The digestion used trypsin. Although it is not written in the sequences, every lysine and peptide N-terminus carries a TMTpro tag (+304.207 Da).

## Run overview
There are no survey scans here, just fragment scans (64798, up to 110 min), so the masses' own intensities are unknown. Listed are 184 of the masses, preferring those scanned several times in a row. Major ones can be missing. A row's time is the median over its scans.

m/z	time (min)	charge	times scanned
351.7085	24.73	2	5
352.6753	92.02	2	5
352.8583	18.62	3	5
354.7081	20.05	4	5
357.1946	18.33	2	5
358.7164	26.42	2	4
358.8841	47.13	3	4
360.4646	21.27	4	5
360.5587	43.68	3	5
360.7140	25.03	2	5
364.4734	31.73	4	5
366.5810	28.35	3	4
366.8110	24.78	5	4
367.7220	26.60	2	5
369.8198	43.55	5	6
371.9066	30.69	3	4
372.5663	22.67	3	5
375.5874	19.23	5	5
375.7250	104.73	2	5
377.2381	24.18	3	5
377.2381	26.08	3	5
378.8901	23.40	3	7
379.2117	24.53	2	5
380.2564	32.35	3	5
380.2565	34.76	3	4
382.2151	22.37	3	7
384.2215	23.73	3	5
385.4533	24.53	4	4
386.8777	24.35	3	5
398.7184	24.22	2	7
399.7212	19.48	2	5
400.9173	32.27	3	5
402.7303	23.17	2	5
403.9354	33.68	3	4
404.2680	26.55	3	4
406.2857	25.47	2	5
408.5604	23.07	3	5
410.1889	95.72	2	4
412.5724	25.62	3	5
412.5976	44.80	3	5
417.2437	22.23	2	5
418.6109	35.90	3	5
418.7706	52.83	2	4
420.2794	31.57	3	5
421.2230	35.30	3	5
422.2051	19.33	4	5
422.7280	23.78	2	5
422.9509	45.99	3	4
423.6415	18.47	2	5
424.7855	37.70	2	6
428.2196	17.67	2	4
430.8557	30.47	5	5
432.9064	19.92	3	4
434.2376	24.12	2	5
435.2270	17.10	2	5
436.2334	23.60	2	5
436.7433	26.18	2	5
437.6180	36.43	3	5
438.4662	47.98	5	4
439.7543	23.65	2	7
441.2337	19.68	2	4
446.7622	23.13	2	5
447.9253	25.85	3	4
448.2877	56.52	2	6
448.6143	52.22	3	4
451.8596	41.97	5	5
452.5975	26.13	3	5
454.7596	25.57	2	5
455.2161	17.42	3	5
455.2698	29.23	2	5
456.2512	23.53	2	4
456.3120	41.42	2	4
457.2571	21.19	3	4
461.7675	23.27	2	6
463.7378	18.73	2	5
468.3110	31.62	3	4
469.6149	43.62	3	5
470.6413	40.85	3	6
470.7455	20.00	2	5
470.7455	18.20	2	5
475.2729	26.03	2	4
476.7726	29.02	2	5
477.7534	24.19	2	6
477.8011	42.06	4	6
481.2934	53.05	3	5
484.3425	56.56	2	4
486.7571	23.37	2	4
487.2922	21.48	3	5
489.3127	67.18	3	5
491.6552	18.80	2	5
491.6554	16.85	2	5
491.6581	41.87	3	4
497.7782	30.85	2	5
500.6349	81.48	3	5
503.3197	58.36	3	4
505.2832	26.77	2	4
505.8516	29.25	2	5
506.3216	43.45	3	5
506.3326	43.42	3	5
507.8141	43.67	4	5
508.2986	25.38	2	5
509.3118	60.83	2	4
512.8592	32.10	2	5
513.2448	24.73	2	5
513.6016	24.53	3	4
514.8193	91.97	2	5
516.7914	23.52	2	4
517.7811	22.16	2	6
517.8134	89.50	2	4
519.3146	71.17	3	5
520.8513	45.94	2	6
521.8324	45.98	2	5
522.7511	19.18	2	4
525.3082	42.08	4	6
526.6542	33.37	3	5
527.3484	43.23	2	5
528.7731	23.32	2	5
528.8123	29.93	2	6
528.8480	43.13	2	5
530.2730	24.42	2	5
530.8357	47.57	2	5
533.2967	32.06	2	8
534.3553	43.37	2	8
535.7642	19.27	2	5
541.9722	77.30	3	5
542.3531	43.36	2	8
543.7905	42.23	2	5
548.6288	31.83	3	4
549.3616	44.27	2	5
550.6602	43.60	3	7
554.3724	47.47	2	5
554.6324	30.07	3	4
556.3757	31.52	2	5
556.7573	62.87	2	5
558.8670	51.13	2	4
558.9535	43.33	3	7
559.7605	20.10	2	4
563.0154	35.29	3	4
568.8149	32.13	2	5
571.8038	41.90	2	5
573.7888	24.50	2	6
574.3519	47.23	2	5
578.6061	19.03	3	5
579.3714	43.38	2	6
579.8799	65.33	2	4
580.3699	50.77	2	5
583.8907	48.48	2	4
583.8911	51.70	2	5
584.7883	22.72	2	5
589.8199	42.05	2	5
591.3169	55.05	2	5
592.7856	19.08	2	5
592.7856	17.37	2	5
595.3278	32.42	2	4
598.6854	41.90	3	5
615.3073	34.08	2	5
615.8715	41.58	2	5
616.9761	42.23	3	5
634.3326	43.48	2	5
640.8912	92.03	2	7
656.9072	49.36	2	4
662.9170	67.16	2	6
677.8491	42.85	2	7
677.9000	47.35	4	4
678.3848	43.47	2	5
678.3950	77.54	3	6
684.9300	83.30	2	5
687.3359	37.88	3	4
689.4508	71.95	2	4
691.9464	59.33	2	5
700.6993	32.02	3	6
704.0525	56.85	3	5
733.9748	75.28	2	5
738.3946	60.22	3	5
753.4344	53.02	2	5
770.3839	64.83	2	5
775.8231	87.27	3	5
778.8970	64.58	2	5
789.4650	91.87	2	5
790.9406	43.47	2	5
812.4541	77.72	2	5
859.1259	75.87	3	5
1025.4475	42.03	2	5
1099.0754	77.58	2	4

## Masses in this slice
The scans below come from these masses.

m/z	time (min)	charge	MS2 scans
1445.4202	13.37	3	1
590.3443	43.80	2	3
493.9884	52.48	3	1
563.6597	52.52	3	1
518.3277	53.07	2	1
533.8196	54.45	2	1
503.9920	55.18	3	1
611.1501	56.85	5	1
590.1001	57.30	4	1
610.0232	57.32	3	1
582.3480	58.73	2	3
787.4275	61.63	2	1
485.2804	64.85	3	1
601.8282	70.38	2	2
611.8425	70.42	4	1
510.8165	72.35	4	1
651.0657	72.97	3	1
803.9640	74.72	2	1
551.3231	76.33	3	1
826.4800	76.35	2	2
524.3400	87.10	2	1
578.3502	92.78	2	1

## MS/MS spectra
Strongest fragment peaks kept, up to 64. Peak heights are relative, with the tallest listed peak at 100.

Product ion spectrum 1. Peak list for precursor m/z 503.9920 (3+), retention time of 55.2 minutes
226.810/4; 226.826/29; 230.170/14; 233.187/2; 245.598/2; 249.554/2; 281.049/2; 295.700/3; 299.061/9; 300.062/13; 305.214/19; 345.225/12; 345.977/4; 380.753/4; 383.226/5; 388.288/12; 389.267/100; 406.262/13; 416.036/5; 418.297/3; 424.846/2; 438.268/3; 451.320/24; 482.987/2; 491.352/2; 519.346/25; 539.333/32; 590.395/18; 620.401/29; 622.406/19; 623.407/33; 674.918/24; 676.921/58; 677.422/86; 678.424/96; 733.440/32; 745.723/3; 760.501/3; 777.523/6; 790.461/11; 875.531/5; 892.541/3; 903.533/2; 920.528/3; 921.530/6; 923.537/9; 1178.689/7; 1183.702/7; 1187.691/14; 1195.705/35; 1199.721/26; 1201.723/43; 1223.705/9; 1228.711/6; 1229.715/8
Leading candidate: TLVDGIRK [0.99]
Explained peaks:
m/z 451.320: y1 +K
m/z 777.523: y4 +GIR
m/z 389.267: y4++
m/z 892.541: y5 +D
m/z 406.262: b1 +T
m/z 519.346: b2 +L
m/z 733.440: b4 +VD
m/z 790.461: b5 +G
m/z 590.395: y2-NH3
m/z 295.700: y2-NH3++
m/z 760.501: y4-NH3
m/z 380.753: y4-NH3++
m/z 875.531: y5-NH3
m/z 438.268: y5-NH3++
m/z 491.352: a2
m/z 305.214: whole tag

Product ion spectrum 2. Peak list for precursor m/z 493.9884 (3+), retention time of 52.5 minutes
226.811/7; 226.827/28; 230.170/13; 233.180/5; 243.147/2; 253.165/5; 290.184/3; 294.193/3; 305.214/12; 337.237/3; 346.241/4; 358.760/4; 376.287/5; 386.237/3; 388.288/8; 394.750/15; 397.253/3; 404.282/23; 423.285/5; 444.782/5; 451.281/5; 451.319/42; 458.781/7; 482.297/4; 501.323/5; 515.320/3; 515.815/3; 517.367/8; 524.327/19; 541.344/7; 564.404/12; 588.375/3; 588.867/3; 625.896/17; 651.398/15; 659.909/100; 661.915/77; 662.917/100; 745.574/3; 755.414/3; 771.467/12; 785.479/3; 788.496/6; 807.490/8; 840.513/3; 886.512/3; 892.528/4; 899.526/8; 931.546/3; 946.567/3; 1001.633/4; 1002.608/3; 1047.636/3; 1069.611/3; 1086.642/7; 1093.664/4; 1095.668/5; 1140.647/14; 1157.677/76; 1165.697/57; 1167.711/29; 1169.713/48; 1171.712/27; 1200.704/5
Leading candidate: VLRDQLK [0.99]
Explained peaks:
m/z 451.319: y1 +K
m/z 564.404: y2 +L
m/z 807.490: y4 +DQ
m/z 482.297: y5++ +R
m/z 404.282: b1 +V
m/z 517.367: b2 +L
m/z 337.237: b3++ +R
m/z 788.496: b4 +D
m/z 394.750: b4++
m/z 458.781: b5++ +Q
m/z 515.320: b6++ +L
m/z 946.567: y5-NH3
m/z 771.467: b4-NH3
m/z 386.237: b4-NH3++
m/z 899.526: b5-NH3
m/z 376.287: a1
m/z 305.214: whole tag

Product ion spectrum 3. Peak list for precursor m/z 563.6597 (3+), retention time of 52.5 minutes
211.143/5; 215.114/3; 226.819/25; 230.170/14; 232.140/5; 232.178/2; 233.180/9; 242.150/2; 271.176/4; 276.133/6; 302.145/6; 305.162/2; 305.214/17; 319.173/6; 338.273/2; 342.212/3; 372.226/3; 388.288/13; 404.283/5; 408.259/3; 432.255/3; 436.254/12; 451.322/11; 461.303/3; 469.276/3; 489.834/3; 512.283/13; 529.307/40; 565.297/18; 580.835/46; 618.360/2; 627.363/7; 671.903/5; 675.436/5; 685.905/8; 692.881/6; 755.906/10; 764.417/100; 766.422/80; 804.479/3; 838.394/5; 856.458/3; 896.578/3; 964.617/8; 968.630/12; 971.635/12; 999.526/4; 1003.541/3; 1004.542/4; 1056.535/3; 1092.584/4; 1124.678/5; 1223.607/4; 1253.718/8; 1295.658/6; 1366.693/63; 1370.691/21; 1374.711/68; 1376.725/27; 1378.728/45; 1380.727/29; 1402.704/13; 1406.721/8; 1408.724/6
Leading candidate: MEYKPLSGR [0.99]
Explained peaks:
m/z 232.140: y2 +GR
m/z 319.173: y3 +S
m/z 432.255: y4 +L
m/z 529.307: y5 +P
m/z 1124.678: y7 +YK
m/z 1253.718: y8 +E
m/z 627.363: y8++
m/z 436.254: b1 +M
m/z 565.297: b2 +E
m/z 580.835: b4++ +YK
m/z 685.905: b6++ +PL
m/z 215.114: y2-NH3
m/z 302.145: y3-NH3
m/z 512.283: y5-NH3
m/z 618.360: y8-H2O++
m/z 408.259: a1
m/z 305.214: whole tag

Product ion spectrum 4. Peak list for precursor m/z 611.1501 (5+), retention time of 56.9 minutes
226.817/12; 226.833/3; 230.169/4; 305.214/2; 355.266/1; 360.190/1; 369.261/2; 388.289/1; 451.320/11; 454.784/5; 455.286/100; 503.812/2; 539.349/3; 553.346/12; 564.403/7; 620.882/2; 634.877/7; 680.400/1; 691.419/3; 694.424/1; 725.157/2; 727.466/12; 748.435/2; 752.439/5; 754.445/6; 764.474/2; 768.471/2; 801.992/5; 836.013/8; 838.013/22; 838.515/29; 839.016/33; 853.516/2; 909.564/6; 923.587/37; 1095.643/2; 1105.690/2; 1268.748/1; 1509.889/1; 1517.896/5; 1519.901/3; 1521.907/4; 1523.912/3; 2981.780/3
Leading candidate: no reliable match
Some peaks fit a peptide that may have been co-isolated: KGDPVYLK/3 at m/z 611.39, with y1 451.320, y2 564.403, y3 727.466, b3 909.564, y5 923.587, y7 1095.643, b5 1105.690, b6 1268.748

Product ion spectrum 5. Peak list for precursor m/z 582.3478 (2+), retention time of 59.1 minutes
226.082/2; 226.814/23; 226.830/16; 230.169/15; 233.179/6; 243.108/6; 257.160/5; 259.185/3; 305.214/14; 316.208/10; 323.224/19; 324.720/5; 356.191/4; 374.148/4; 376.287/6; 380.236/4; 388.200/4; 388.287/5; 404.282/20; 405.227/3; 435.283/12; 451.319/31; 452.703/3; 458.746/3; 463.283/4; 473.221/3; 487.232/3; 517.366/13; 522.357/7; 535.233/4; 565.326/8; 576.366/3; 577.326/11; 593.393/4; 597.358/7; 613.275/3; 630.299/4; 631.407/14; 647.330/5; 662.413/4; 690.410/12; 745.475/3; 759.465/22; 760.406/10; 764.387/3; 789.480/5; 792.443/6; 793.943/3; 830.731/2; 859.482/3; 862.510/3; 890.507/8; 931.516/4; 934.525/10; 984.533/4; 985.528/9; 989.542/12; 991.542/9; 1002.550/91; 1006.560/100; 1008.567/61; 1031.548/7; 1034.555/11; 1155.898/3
Leading candidate: VLNQMVR [0.98]
Explained peaks:
m/z 405.227: y3 +MVR
m/z 647.330: y5 +NQ
m/z 760.406: y6 +L
m/z 404.282: b1 +V
m/z 517.366: b2 +L
m/z 631.407: b3 +N
m/z 759.465: b4 +Q
m/z 890.507: b5 +M
m/z 257.160: y2-NH3
m/z 388.200: y3-NH3
m/z 630.299: y5-NH3
m/z 376.287: a1
m/z 862.510: a5
m/z 305.214: whole tag

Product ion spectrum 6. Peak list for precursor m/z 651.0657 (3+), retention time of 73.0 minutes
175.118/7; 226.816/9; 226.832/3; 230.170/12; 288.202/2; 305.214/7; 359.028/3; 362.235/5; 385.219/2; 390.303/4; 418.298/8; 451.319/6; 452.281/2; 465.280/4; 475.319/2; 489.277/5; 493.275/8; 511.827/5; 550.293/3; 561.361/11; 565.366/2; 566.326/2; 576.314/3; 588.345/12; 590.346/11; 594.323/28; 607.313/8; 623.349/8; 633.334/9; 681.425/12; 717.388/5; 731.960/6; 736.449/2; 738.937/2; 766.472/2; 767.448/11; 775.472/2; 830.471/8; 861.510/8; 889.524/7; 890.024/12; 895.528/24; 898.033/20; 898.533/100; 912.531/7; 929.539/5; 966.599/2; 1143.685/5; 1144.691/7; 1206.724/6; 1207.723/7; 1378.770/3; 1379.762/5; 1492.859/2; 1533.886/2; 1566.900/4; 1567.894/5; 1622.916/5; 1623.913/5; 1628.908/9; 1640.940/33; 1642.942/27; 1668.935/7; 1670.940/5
Leading candidate: LGDKVLEVSNLR [0.99]
Explained peaks:
m/z 175.118: y1 +R
m/z 288.202: y2 +L
m/z 489.277: y4 +SN
m/z 588.345: y5 +V
m/z 717.388: y6 +E
m/z 830.471: y7 +L
m/z 929.539: y8 +V
m/z 681.425: y9++ +K
m/z 738.937: y10++ +D
m/z 1533.886: y11 +G
m/z 767.448: y11++
m/z 418.298: b1 +L
m/z 475.319: b2 +G
m/z 590.346: b3 +D
m/z 511.827: b4++ +K
m/z 561.361: b5++ +V
m/z 731.960: b8++ +LEV
m/z 775.472: b9++ +S
m/z 385.219: y3-NH3
m/z 766.472: b9-H2O++
m/z 390.303: a1
m/z 305.214: whole tag

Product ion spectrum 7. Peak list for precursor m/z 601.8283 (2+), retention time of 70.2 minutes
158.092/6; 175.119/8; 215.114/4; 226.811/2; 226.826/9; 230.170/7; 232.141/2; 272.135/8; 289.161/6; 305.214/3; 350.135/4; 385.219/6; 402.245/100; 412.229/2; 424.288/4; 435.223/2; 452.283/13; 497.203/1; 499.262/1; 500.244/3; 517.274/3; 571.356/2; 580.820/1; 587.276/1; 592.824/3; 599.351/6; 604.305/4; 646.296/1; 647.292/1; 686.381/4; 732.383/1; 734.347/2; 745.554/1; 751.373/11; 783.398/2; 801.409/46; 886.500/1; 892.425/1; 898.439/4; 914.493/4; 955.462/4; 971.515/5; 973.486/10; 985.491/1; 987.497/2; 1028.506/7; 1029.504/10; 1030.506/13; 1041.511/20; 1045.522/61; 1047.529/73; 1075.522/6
Leading candidate: FFSDIGGR [0.99]
Explained peaks:
m/z 175.119: y1 +R
m/z 232.141: y2 +G
m/z 289.161: y3 +G
m/z 402.245: y4 +I
m/z 517.274: y5 +D
m/z 604.305: y6 +S
m/z 751.373: y7 +F
m/z 452.283: b1 +F
m/z 599.351: b2 +F
m/z 686.381: b3 +S
m/z 801.409: b4 +D
m/z 914.493: b5 +I
m/z 971.515: b6 +G
m/z 158.092: y1-NH3
m/z 215.114: y2-NH3
m/z 272.135: y3-NH3
m/z 385.219: y4-NH3
m/z 499.262: y5-H2O
m/z 500.244: y5-NH3
m/z 587.276: y6-NH3
m/z 734.347: y7-NH3
m/z 783.398: b4-H2O
m/z 424.288: a1
m/z 571.356: a2
m/z 886.500: a5
m/z 592.824: prec-H2O++
m/z 350.135: int FSD
m/z 305.214: whole tag

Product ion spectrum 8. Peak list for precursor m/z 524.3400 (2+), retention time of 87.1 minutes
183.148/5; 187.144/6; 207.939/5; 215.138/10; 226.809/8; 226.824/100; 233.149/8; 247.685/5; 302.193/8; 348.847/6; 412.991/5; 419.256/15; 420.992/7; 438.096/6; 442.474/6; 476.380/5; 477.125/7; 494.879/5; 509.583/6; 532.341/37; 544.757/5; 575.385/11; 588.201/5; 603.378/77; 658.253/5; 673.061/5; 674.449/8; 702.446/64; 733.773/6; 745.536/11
Leading candidate: NIAVITI [0.60]; or anything else [0.40]
Explained peaks:
m/z 233.149: y2 +TI
m/z 419.256: b1 +N
m/z 532.341: b2 +I
m/z 603.378: b3 +A
m/z 702.446: b4 +V
m/z 215.138: y2-H2O
m/z 575.385: a3
m/z 674.449: a4

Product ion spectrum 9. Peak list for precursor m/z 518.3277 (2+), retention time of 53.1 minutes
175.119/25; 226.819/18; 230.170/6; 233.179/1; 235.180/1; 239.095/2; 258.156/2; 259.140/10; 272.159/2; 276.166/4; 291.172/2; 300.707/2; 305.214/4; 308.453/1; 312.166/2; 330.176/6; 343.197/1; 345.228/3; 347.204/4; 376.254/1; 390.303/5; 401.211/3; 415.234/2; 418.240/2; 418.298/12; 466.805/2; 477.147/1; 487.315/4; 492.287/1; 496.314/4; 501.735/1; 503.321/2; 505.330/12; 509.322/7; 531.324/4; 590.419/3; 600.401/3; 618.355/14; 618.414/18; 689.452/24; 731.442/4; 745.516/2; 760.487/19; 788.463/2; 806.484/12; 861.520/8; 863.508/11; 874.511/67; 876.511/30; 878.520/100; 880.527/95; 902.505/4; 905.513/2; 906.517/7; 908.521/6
Leading candidate: LSLAATR [0.99]
Explained peaks:
m/z 175.119: y1 +R
m/z 276.166: y2 +T
m/z 347.204: y3 +A
m/z 418.240: y4 +A
m/z 531.324: y5 +L
m/z 618.355: y6 +S
m/z 418.298: b1 +L
m/z 505.330: b2 +S
m/z 618.414: b3 +L
m/z 689.452: b4 +A
m/z 760.487: b5 +A
m/z 258.156: y2-H2O
m/z 259.140: y2-NH3
m/z 330.176: y3-NH3
m/z 401.211: y4-NH3
m/z 487.315: b2-H2O
m/z 600.401: b3-H2O
m/z 390.303: a1
m/z 590.419: a3
m/z 509.322: prec-H2O++
m/z 272.159: int SLA
m/z 343.197: int SLAA
m/z 305.214: whole tag

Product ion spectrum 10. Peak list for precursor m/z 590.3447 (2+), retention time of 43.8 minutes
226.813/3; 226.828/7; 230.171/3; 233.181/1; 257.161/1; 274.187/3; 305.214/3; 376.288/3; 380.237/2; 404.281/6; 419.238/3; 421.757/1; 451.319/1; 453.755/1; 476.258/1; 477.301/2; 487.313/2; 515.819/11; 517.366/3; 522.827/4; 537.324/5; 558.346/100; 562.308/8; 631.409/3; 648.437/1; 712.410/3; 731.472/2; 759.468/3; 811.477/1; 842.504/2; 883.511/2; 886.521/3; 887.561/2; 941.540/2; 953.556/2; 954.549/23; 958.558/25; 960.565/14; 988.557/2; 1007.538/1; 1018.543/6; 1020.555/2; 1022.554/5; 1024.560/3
Against scan 5, the neutral mass is about 15.99 Da heavier. The peaks in common include that scan's b1, b2, b3 and b4.
Leading candidate: VLNQM[+15.9949]VR [0.90]
Explained peaks:
m/z 274.187: y2 +VR
m/z 404.281: b1 +V
m/z 517.366: b2 +L
m/z 631.409: b3 +N
m/z 759.468: b4 +Q
m/z 257.161: y2-NH3
m/z 712.410: y6-CH4SO
m/z 842.504: b5-CH4SO
m/z 376.288: a1
m/z 731.472: a4
m/z 558.346: prec-CH4SO++
m/z 305.214: whole tag

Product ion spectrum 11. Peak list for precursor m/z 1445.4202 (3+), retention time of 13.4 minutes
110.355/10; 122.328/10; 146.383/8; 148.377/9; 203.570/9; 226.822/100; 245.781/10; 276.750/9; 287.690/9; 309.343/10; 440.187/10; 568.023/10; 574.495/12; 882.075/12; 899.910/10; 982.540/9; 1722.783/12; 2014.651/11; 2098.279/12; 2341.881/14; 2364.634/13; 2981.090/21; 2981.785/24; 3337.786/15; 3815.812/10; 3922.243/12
Leading candidate: no peptide assigned

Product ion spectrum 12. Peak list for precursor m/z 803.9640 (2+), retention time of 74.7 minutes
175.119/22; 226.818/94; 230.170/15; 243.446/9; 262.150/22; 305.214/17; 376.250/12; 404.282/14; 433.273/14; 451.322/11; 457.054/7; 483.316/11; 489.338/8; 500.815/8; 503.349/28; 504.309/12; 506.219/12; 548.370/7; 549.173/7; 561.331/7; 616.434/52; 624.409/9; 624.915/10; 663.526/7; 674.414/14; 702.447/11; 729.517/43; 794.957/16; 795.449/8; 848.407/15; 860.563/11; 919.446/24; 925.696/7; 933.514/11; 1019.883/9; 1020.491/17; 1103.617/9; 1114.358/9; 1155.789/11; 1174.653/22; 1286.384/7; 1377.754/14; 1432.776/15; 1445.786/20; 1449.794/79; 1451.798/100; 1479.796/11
Leading candidate: QAGITWSGTLLR [0.90]
Explained peaks:
m/z 175.119: y1 +R
m/z 933.514: y8
m/z 1103.617: y10 +GI
m/z 1174.653: y11 +A
m/z 433.273: b1 +Q
m/z 504.309: b2 +A
m/z 561.331: b3 +G
m/z 674.414: b4 +I
m/z 794.957: prec-H2O++
m/z 795.449: prec-NH3++
m/z 305.214: whole tag
Further peaks fit a co-eluting peptide: VVLIMGTGSNNTAQTIEDSR/3 at m/z 804.09, with y2 262.150, b2 503.349, y4 506.219, b3 616.434, b4 729.517, y7 848.407, b5 860.563, y8 919.446, y9 1020.491

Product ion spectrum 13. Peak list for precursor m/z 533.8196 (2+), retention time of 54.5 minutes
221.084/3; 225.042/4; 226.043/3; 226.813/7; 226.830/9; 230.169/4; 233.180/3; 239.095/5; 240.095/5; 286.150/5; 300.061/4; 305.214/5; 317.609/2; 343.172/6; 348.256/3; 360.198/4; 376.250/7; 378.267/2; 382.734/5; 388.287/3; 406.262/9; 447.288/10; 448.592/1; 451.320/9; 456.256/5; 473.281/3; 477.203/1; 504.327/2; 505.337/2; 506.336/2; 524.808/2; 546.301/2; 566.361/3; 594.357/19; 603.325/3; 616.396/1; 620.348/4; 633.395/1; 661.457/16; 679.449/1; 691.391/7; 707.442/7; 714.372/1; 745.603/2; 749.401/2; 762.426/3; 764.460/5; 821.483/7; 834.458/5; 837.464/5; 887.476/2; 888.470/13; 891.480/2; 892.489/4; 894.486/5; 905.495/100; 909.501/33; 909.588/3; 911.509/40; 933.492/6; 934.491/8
Leading candidate: AAFLGGAR [0.99]
Explained peaks:
m/z 360.198: y4
m/z 473.281: y5 +L
m/z 620.348: y6 +F
m/z 691.391: y7 +A
m/z 376.250: b1 +A
m/z 447.288: b2 +A
m/z 594.357: b3 +F
m/z 707.442: b4 +L
m/z 764.460: b5 +G
m/z 821.483: b6 +G
m/z 286.150: y3-NH3
m/z 343.172: y4-NH3
m/z 456.256: y5-NH3
m/z 603.325: y6-NH3
m/z 348.256: a1
m/z 566.361: a3
m/z 679.449: a4
m/z 305.214: whole tag

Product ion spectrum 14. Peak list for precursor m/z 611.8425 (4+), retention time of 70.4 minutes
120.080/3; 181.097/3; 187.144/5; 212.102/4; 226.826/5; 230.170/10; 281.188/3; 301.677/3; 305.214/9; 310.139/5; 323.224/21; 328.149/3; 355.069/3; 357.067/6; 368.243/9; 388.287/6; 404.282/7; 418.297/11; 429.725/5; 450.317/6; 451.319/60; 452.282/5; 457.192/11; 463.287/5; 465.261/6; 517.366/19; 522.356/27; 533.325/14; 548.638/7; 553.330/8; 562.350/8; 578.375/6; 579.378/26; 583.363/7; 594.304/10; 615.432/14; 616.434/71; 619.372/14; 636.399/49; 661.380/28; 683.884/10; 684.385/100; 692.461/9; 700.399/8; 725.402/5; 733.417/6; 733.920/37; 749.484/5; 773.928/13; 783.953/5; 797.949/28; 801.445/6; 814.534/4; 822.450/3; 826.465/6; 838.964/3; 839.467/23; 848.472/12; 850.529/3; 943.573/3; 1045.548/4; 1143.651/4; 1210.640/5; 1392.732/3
Leading candidate: FTFTPPQGVTVDDQRK [0.80]; or FTFTPPQGVTVDDRQK [0.20]
Two adjacent residues could be the other way round.
Explained peaks (best match):
m/z 451.319: y1 +K
m/z 368.243: y3++ +QR
m/z 725.402: y10++
m/z 773.928: y11++ +P
m/z 822.450: y12++ +P
m/z 548.638: y12+++
m/z 452.282: b1 +F
m/z 553.330: b2 +T
m/z 700.399: b3 +F
m/z 801.445: b4 +T
m/z 120.080: imm(F)
m/z 305.214: whole tag

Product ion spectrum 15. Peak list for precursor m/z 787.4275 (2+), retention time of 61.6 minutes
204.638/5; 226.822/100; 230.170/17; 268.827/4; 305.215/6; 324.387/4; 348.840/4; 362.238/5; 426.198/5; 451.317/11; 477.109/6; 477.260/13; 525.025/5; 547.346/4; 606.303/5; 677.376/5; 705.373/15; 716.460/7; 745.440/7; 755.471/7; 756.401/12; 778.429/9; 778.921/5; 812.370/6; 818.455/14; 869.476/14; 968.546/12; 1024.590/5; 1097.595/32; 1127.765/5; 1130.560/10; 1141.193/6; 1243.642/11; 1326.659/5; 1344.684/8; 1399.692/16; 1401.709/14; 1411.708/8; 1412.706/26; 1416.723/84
Leading candidate: GDEVLTN[-17.0265]GGLVGR [0.70]; or anything else [0.30]
Explained peaks:
m/z 756.401: y8
m/z 869.476: y9 +L
m/z 968.546: y10 +V
m/z 1097.595: y11 +E
m/z 362.238: b1 +G
m/z 477.260: b2 +D
m/z 606.303: b3 +E
m/z 705.373: b4 +V
m/z 818.455: b5 +L
m/z 1130.560: b9
m/z 1243.642: b10 +L
m/z 677.376: a4
m/z 778.429: prec-H2O++
m/z 778.921: prec-NH3++
m/z 305.215: whole tag

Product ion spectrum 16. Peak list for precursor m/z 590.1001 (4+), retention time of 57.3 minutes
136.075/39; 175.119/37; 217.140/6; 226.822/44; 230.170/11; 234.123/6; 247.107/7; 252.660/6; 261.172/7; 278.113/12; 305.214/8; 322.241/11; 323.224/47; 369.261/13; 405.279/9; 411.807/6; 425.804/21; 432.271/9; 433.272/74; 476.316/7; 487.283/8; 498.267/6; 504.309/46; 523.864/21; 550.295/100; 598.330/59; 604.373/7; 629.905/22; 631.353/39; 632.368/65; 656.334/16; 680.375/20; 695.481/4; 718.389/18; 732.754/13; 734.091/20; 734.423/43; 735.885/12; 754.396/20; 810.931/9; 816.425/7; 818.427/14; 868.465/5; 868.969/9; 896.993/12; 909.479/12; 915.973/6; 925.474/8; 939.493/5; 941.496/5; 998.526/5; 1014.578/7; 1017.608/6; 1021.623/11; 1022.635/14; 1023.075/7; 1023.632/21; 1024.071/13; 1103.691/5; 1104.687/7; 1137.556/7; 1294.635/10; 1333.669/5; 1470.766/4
Leading candidate: KLPVPDSPGLRPTTDR [0.90]
Explained peaks:
m/z 175.119: y1 +R
m/z 550.295: y10++
m/z 656.334: y12++ +PD
m/z 754.396: y14++ +PV
m/z 810.931: y15++ +L
m/z 369.261: b1++ +K
m/z 425.804: b2++ +L
m/z 523.864: b4++ +PV
m/z 629.905: b6++ +PD
m/z 498.267: y9-NH3++
m/z 1294.635: y12-NH3
m/z 305.214: whole tag

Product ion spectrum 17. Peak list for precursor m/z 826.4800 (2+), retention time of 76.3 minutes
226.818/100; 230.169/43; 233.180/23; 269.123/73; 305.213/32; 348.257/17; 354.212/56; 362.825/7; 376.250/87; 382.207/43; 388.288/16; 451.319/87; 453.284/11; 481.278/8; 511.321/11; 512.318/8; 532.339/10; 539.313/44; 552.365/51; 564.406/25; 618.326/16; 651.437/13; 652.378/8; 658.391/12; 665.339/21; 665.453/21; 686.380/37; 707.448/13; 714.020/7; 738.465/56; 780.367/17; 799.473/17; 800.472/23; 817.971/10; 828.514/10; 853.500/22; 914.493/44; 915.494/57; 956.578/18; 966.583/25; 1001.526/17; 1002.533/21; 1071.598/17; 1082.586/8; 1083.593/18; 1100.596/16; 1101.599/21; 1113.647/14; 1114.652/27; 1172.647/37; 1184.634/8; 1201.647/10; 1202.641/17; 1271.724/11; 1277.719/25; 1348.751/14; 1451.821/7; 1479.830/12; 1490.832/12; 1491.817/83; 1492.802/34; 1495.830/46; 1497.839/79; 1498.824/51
Leading candidate: AYFLDSVTK [0.99]
Explained peaks:
m/z 451.319: y1 +K
m/z 552.365: y2 +T
m/z 651.437: y3 +V
m/z 738.465: y4 +S
m/z 853.500: y5 +D
m/z 966.583: y6 +L
m/z 1113.647: y7 +F
m/z 376.250: b1 +A
m/z 539.313: b2 +Y
m/z 686.380: b3 +F
m/z 799.473: b4 +L
m/z 914.493: b5 +D
m/z 1001.526: b6 +S
m/z 1100.596: b7 +V
m/z 1201.647: b8 +T
m/z 1082.586: b7-H2O
m/z 348.257: a1
m/z 511.321: a2
m/z 658.391: a3
m/z 817.971: prec-NH3++
m/z 305.213: whole tag
m/z 1002.533: b6 iso1
m/z 1101.599: b7 iso1

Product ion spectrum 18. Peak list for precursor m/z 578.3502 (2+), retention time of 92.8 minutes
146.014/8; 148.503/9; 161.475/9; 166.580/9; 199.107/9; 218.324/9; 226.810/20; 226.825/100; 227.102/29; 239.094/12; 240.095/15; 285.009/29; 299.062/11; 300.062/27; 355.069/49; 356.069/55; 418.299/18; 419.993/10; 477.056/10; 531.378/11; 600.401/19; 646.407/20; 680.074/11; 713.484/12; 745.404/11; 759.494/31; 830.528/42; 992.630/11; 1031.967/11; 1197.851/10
Leading candidate: unknown

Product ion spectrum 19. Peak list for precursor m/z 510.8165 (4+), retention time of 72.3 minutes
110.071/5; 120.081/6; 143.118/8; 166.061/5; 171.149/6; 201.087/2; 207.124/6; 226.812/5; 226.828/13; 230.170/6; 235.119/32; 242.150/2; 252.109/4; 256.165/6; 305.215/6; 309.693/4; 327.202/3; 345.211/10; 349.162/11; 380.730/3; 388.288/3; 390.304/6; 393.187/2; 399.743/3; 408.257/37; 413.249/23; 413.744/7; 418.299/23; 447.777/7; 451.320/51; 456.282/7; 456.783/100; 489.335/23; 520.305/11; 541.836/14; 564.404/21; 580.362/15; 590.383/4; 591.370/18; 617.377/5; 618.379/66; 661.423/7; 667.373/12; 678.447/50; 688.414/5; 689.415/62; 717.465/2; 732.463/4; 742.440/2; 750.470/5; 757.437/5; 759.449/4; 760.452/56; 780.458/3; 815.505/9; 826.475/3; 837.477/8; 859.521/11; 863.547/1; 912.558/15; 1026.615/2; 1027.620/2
Leading candidate: IAEAAVVGIPHNIK [0.99]
Explained peaks:
m/z 451.320: y1 +K
m/z 564.404: y2 +I
m/z 678.447: y3 +N
m/z 815.505: y4 +H
m/z 408.257: y4++
m/z 912.558: y5 +P
m/z 456.783: y5++
m/z 541.836: y7++ +GI
m/z 591.370: y8++ +V
m/z 418.299: b1 +I
m/z 489.335: b2 +A
m/z 618.379: b3 +E
m/z 689.415: b4 +A
m/z 760.452: b5 +A
m/z 859.521: b6 +V
m/z 661.423: y3-NH3
m/z 399.743: y4-NH3++
m/z 742.440: b5-H2O
m/z 390.304: a1
m/z 590.383: a3
m/z 201.087: int AE
m/z 207.124: int PH-CO
m/z 235.119: int PH
m/z 242.150: int AAV
m/z 252.109: int HN
m/z 256.165: int VVG
m/z 327.202: int AVVG
m/z 349.162: int PHN
m/z 110.071: imm(H)
m/z 305.215: whole tag

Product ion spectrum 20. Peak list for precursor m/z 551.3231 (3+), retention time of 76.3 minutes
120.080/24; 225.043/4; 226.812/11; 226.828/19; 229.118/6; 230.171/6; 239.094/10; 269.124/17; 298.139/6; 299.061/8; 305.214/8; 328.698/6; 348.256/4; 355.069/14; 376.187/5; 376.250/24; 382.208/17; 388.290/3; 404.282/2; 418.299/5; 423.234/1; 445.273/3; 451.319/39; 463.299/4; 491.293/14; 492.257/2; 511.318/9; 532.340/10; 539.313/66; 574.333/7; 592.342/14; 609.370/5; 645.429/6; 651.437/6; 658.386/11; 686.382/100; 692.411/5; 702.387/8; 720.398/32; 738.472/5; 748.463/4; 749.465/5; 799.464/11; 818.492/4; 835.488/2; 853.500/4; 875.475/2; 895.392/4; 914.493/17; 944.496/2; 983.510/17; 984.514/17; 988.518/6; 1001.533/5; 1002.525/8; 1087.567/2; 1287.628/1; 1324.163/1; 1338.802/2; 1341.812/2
The same neutral mass as scan 17, at another charge and at about the same time. Shared peaks include that scan's b3, b4, b5, b6, y1, y3, y4 and y5.
Leading candidate: AYFLDSVTK [0.99]
Explained peaks:
m/z 451.319: y1 +K
m/z 651.437: y3 +VT
m/z 738.472: y4 +S
m/z 853.500: y5 +D
m/z 376.250: b1 +A
m/z 539.313: b2 +Y
m/z 686.382: b3 +F
m/z 799.464: b4 +L
m/z 914.493: b5 +D
m/z 1001.533: b6 +S
m/z 835.488: y5-H2O
m/z 983.510: b6-H2O
m/z 348.256: a1
m/z 511.318: a2
m/z 658.386: a3
m/z 229.118: int LD
m/z 376.187: int FLD
m/z 120.080: imm(F)
m/z 305.214: whole tag
m/z 984.514: b6-H2O iso1

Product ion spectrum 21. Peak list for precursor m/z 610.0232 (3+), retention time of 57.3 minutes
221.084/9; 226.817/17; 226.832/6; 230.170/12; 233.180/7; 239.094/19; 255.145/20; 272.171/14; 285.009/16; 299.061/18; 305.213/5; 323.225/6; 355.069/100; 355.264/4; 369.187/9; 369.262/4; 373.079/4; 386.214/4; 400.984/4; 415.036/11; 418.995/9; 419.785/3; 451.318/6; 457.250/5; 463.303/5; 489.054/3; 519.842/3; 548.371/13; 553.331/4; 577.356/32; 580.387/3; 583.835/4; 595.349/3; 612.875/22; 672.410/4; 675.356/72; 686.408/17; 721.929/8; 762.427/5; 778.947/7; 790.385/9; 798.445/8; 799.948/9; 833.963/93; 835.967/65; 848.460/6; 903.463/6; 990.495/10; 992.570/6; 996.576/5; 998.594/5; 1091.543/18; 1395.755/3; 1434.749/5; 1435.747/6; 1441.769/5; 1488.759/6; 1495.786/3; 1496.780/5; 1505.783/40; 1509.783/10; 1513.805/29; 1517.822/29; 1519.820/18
Leading candidate: KTSLDAFANPR [0.99]
Explained peaks:
m/z 272.171: y2 +PR
m/z 386.214: y3 +N
m/z 457.250: y4 +A
m/z 675.356: y6 +AF
m/z 790.385: y7 +D
m/z 903.463: y8 +L
m/z 990.495: y9 +S
m/z 1091.543: y10 +T
m/z 369.262: b1++ +K
m/z 419.785: b2++ +T
m/z 463.303: b3++ +S
m/z 519.842: b4++ +L
m/z 577.356: b5++ +D
m/z 612.875: b6++ +A
m/z 686.408: b7++ +F
m/z 721.929: b8++ +A
m/z 778.947: b9++ +N
m/z 255.145: y2-NH3
m/z 369.187: y3-NH3
m/z 305.213: whole tag

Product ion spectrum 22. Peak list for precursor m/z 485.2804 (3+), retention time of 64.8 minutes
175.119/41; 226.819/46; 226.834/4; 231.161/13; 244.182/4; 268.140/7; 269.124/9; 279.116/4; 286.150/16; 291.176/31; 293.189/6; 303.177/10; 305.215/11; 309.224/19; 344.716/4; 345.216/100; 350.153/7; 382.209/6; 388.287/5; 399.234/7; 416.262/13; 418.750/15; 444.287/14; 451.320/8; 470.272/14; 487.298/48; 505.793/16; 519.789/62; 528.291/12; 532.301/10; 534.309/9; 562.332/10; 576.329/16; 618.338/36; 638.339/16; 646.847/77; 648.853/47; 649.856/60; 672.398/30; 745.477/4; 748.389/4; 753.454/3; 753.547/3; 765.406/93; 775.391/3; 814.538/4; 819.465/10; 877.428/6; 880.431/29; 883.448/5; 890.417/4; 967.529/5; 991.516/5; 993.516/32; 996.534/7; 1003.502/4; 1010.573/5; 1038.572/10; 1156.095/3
Leading candidate: RIDFMALQR [0.99]
Explained peaks:
m/z 175.119: y1 +R
m/z 303.177: y2 +Q
m/z 416.262: y3 +L
m/z 487.298: y4 +A
m/z 618.338: y5 +M
m/z 765.406: y6 +F
m/z 880.431: y7 +D
m/z 993.516: y8 +I
m/z 231.161: b1++ +R
m/z 345.216: b3++ +ID
m/z 418.750: b4++ +F
m/z 967.529: b5 +M
m/z 1038.572: b6 +A
m/z 519.789: b6++
m/z 576.329: b7++ +L
m/z 286.150: y2-NH3
m/z 399.234: y3-NH3
m/z 470.272: y4-NH3
m/z 672.398: b3-NH3
m/z 819.465: b4-NH3
m/z 1010.573: a6
m/z 279.116: int FM
m/z 350.153: int FMA
m/z 305.215: whole tag

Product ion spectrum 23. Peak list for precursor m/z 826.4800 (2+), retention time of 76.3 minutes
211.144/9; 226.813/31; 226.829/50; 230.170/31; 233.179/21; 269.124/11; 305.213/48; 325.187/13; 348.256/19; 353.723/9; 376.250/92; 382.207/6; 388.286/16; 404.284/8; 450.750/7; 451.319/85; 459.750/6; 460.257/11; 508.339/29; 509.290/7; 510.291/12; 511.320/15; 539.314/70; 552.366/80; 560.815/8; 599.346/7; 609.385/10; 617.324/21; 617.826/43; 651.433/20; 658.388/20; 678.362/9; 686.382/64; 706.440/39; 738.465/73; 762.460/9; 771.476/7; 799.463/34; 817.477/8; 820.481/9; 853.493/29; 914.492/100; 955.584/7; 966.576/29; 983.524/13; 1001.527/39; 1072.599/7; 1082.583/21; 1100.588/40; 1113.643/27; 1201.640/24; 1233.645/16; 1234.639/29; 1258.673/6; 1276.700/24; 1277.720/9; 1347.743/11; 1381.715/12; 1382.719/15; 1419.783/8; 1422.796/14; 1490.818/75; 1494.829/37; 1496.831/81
Same precursor as scan 17 and at about the same time. The peaks in common include scan 17's b8, y1, y2, y3, y4, y5, y6 and y7.
Leading candidate: AYFLDSVTK [0.99]
Explained peaks:
m/z 451.319: y1 +K
m/z 552.366: y2 +T
m/z 651.433: y3 +V
m/z 738.465: y4 +S
m/z 853.493: y5 +D
m/z 966.576: y6 +L
m/z 1113.643: y7 +F
m/z 1276.700: y8 +Y
m/z 376.250: b1 +A
m/z 539.314: b2 +Y
m/z 686.382: b3 +F
m/z 799.463: b4 +L
m/z 914.492: b5 +D
m/z 1001.527: b6 +S
m/z 1100.588: b7 +V
m/z 1201.640: b8 +T
m/z 1082.583: b7-H2O
m/z 348.256: a1
m/z 511.320: a2
m/z 658.388: a3
m/z 1072.599: a7
m/z 817.477: prec-H2O++
m/z 305.213: whole tag

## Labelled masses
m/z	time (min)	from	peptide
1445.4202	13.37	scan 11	unknown
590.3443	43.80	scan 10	VLNQM[+15.9949]VR
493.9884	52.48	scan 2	VLRDQLK
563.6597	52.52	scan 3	MEYKPLSGR
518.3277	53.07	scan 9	LSLAATR
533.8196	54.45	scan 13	AAFLGGAR
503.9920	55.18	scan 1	TLVDGIRK
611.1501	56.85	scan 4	unknown
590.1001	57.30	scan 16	KLPVPDSPGLRPTTDR
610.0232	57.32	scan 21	KTSLDAFANPR
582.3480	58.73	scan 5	VLNQMVR
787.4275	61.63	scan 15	GDEVLTN[-17.0265]GGLVGR (uncertain)
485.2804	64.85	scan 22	RIDFMALQR
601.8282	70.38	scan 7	FFSDIGGR
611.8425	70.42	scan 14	FTFTPPQGVTVDDQRK (uncertain)
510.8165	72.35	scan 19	IAEAAVVGIPHNIK
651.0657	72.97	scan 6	LGDKVLEVSNLR
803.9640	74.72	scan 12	QAGITWSGTLLR
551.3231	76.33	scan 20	AYFLDSVTK
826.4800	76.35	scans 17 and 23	AYFLDSVTK
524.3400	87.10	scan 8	NIAVITI (uncertain)
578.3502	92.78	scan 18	unknown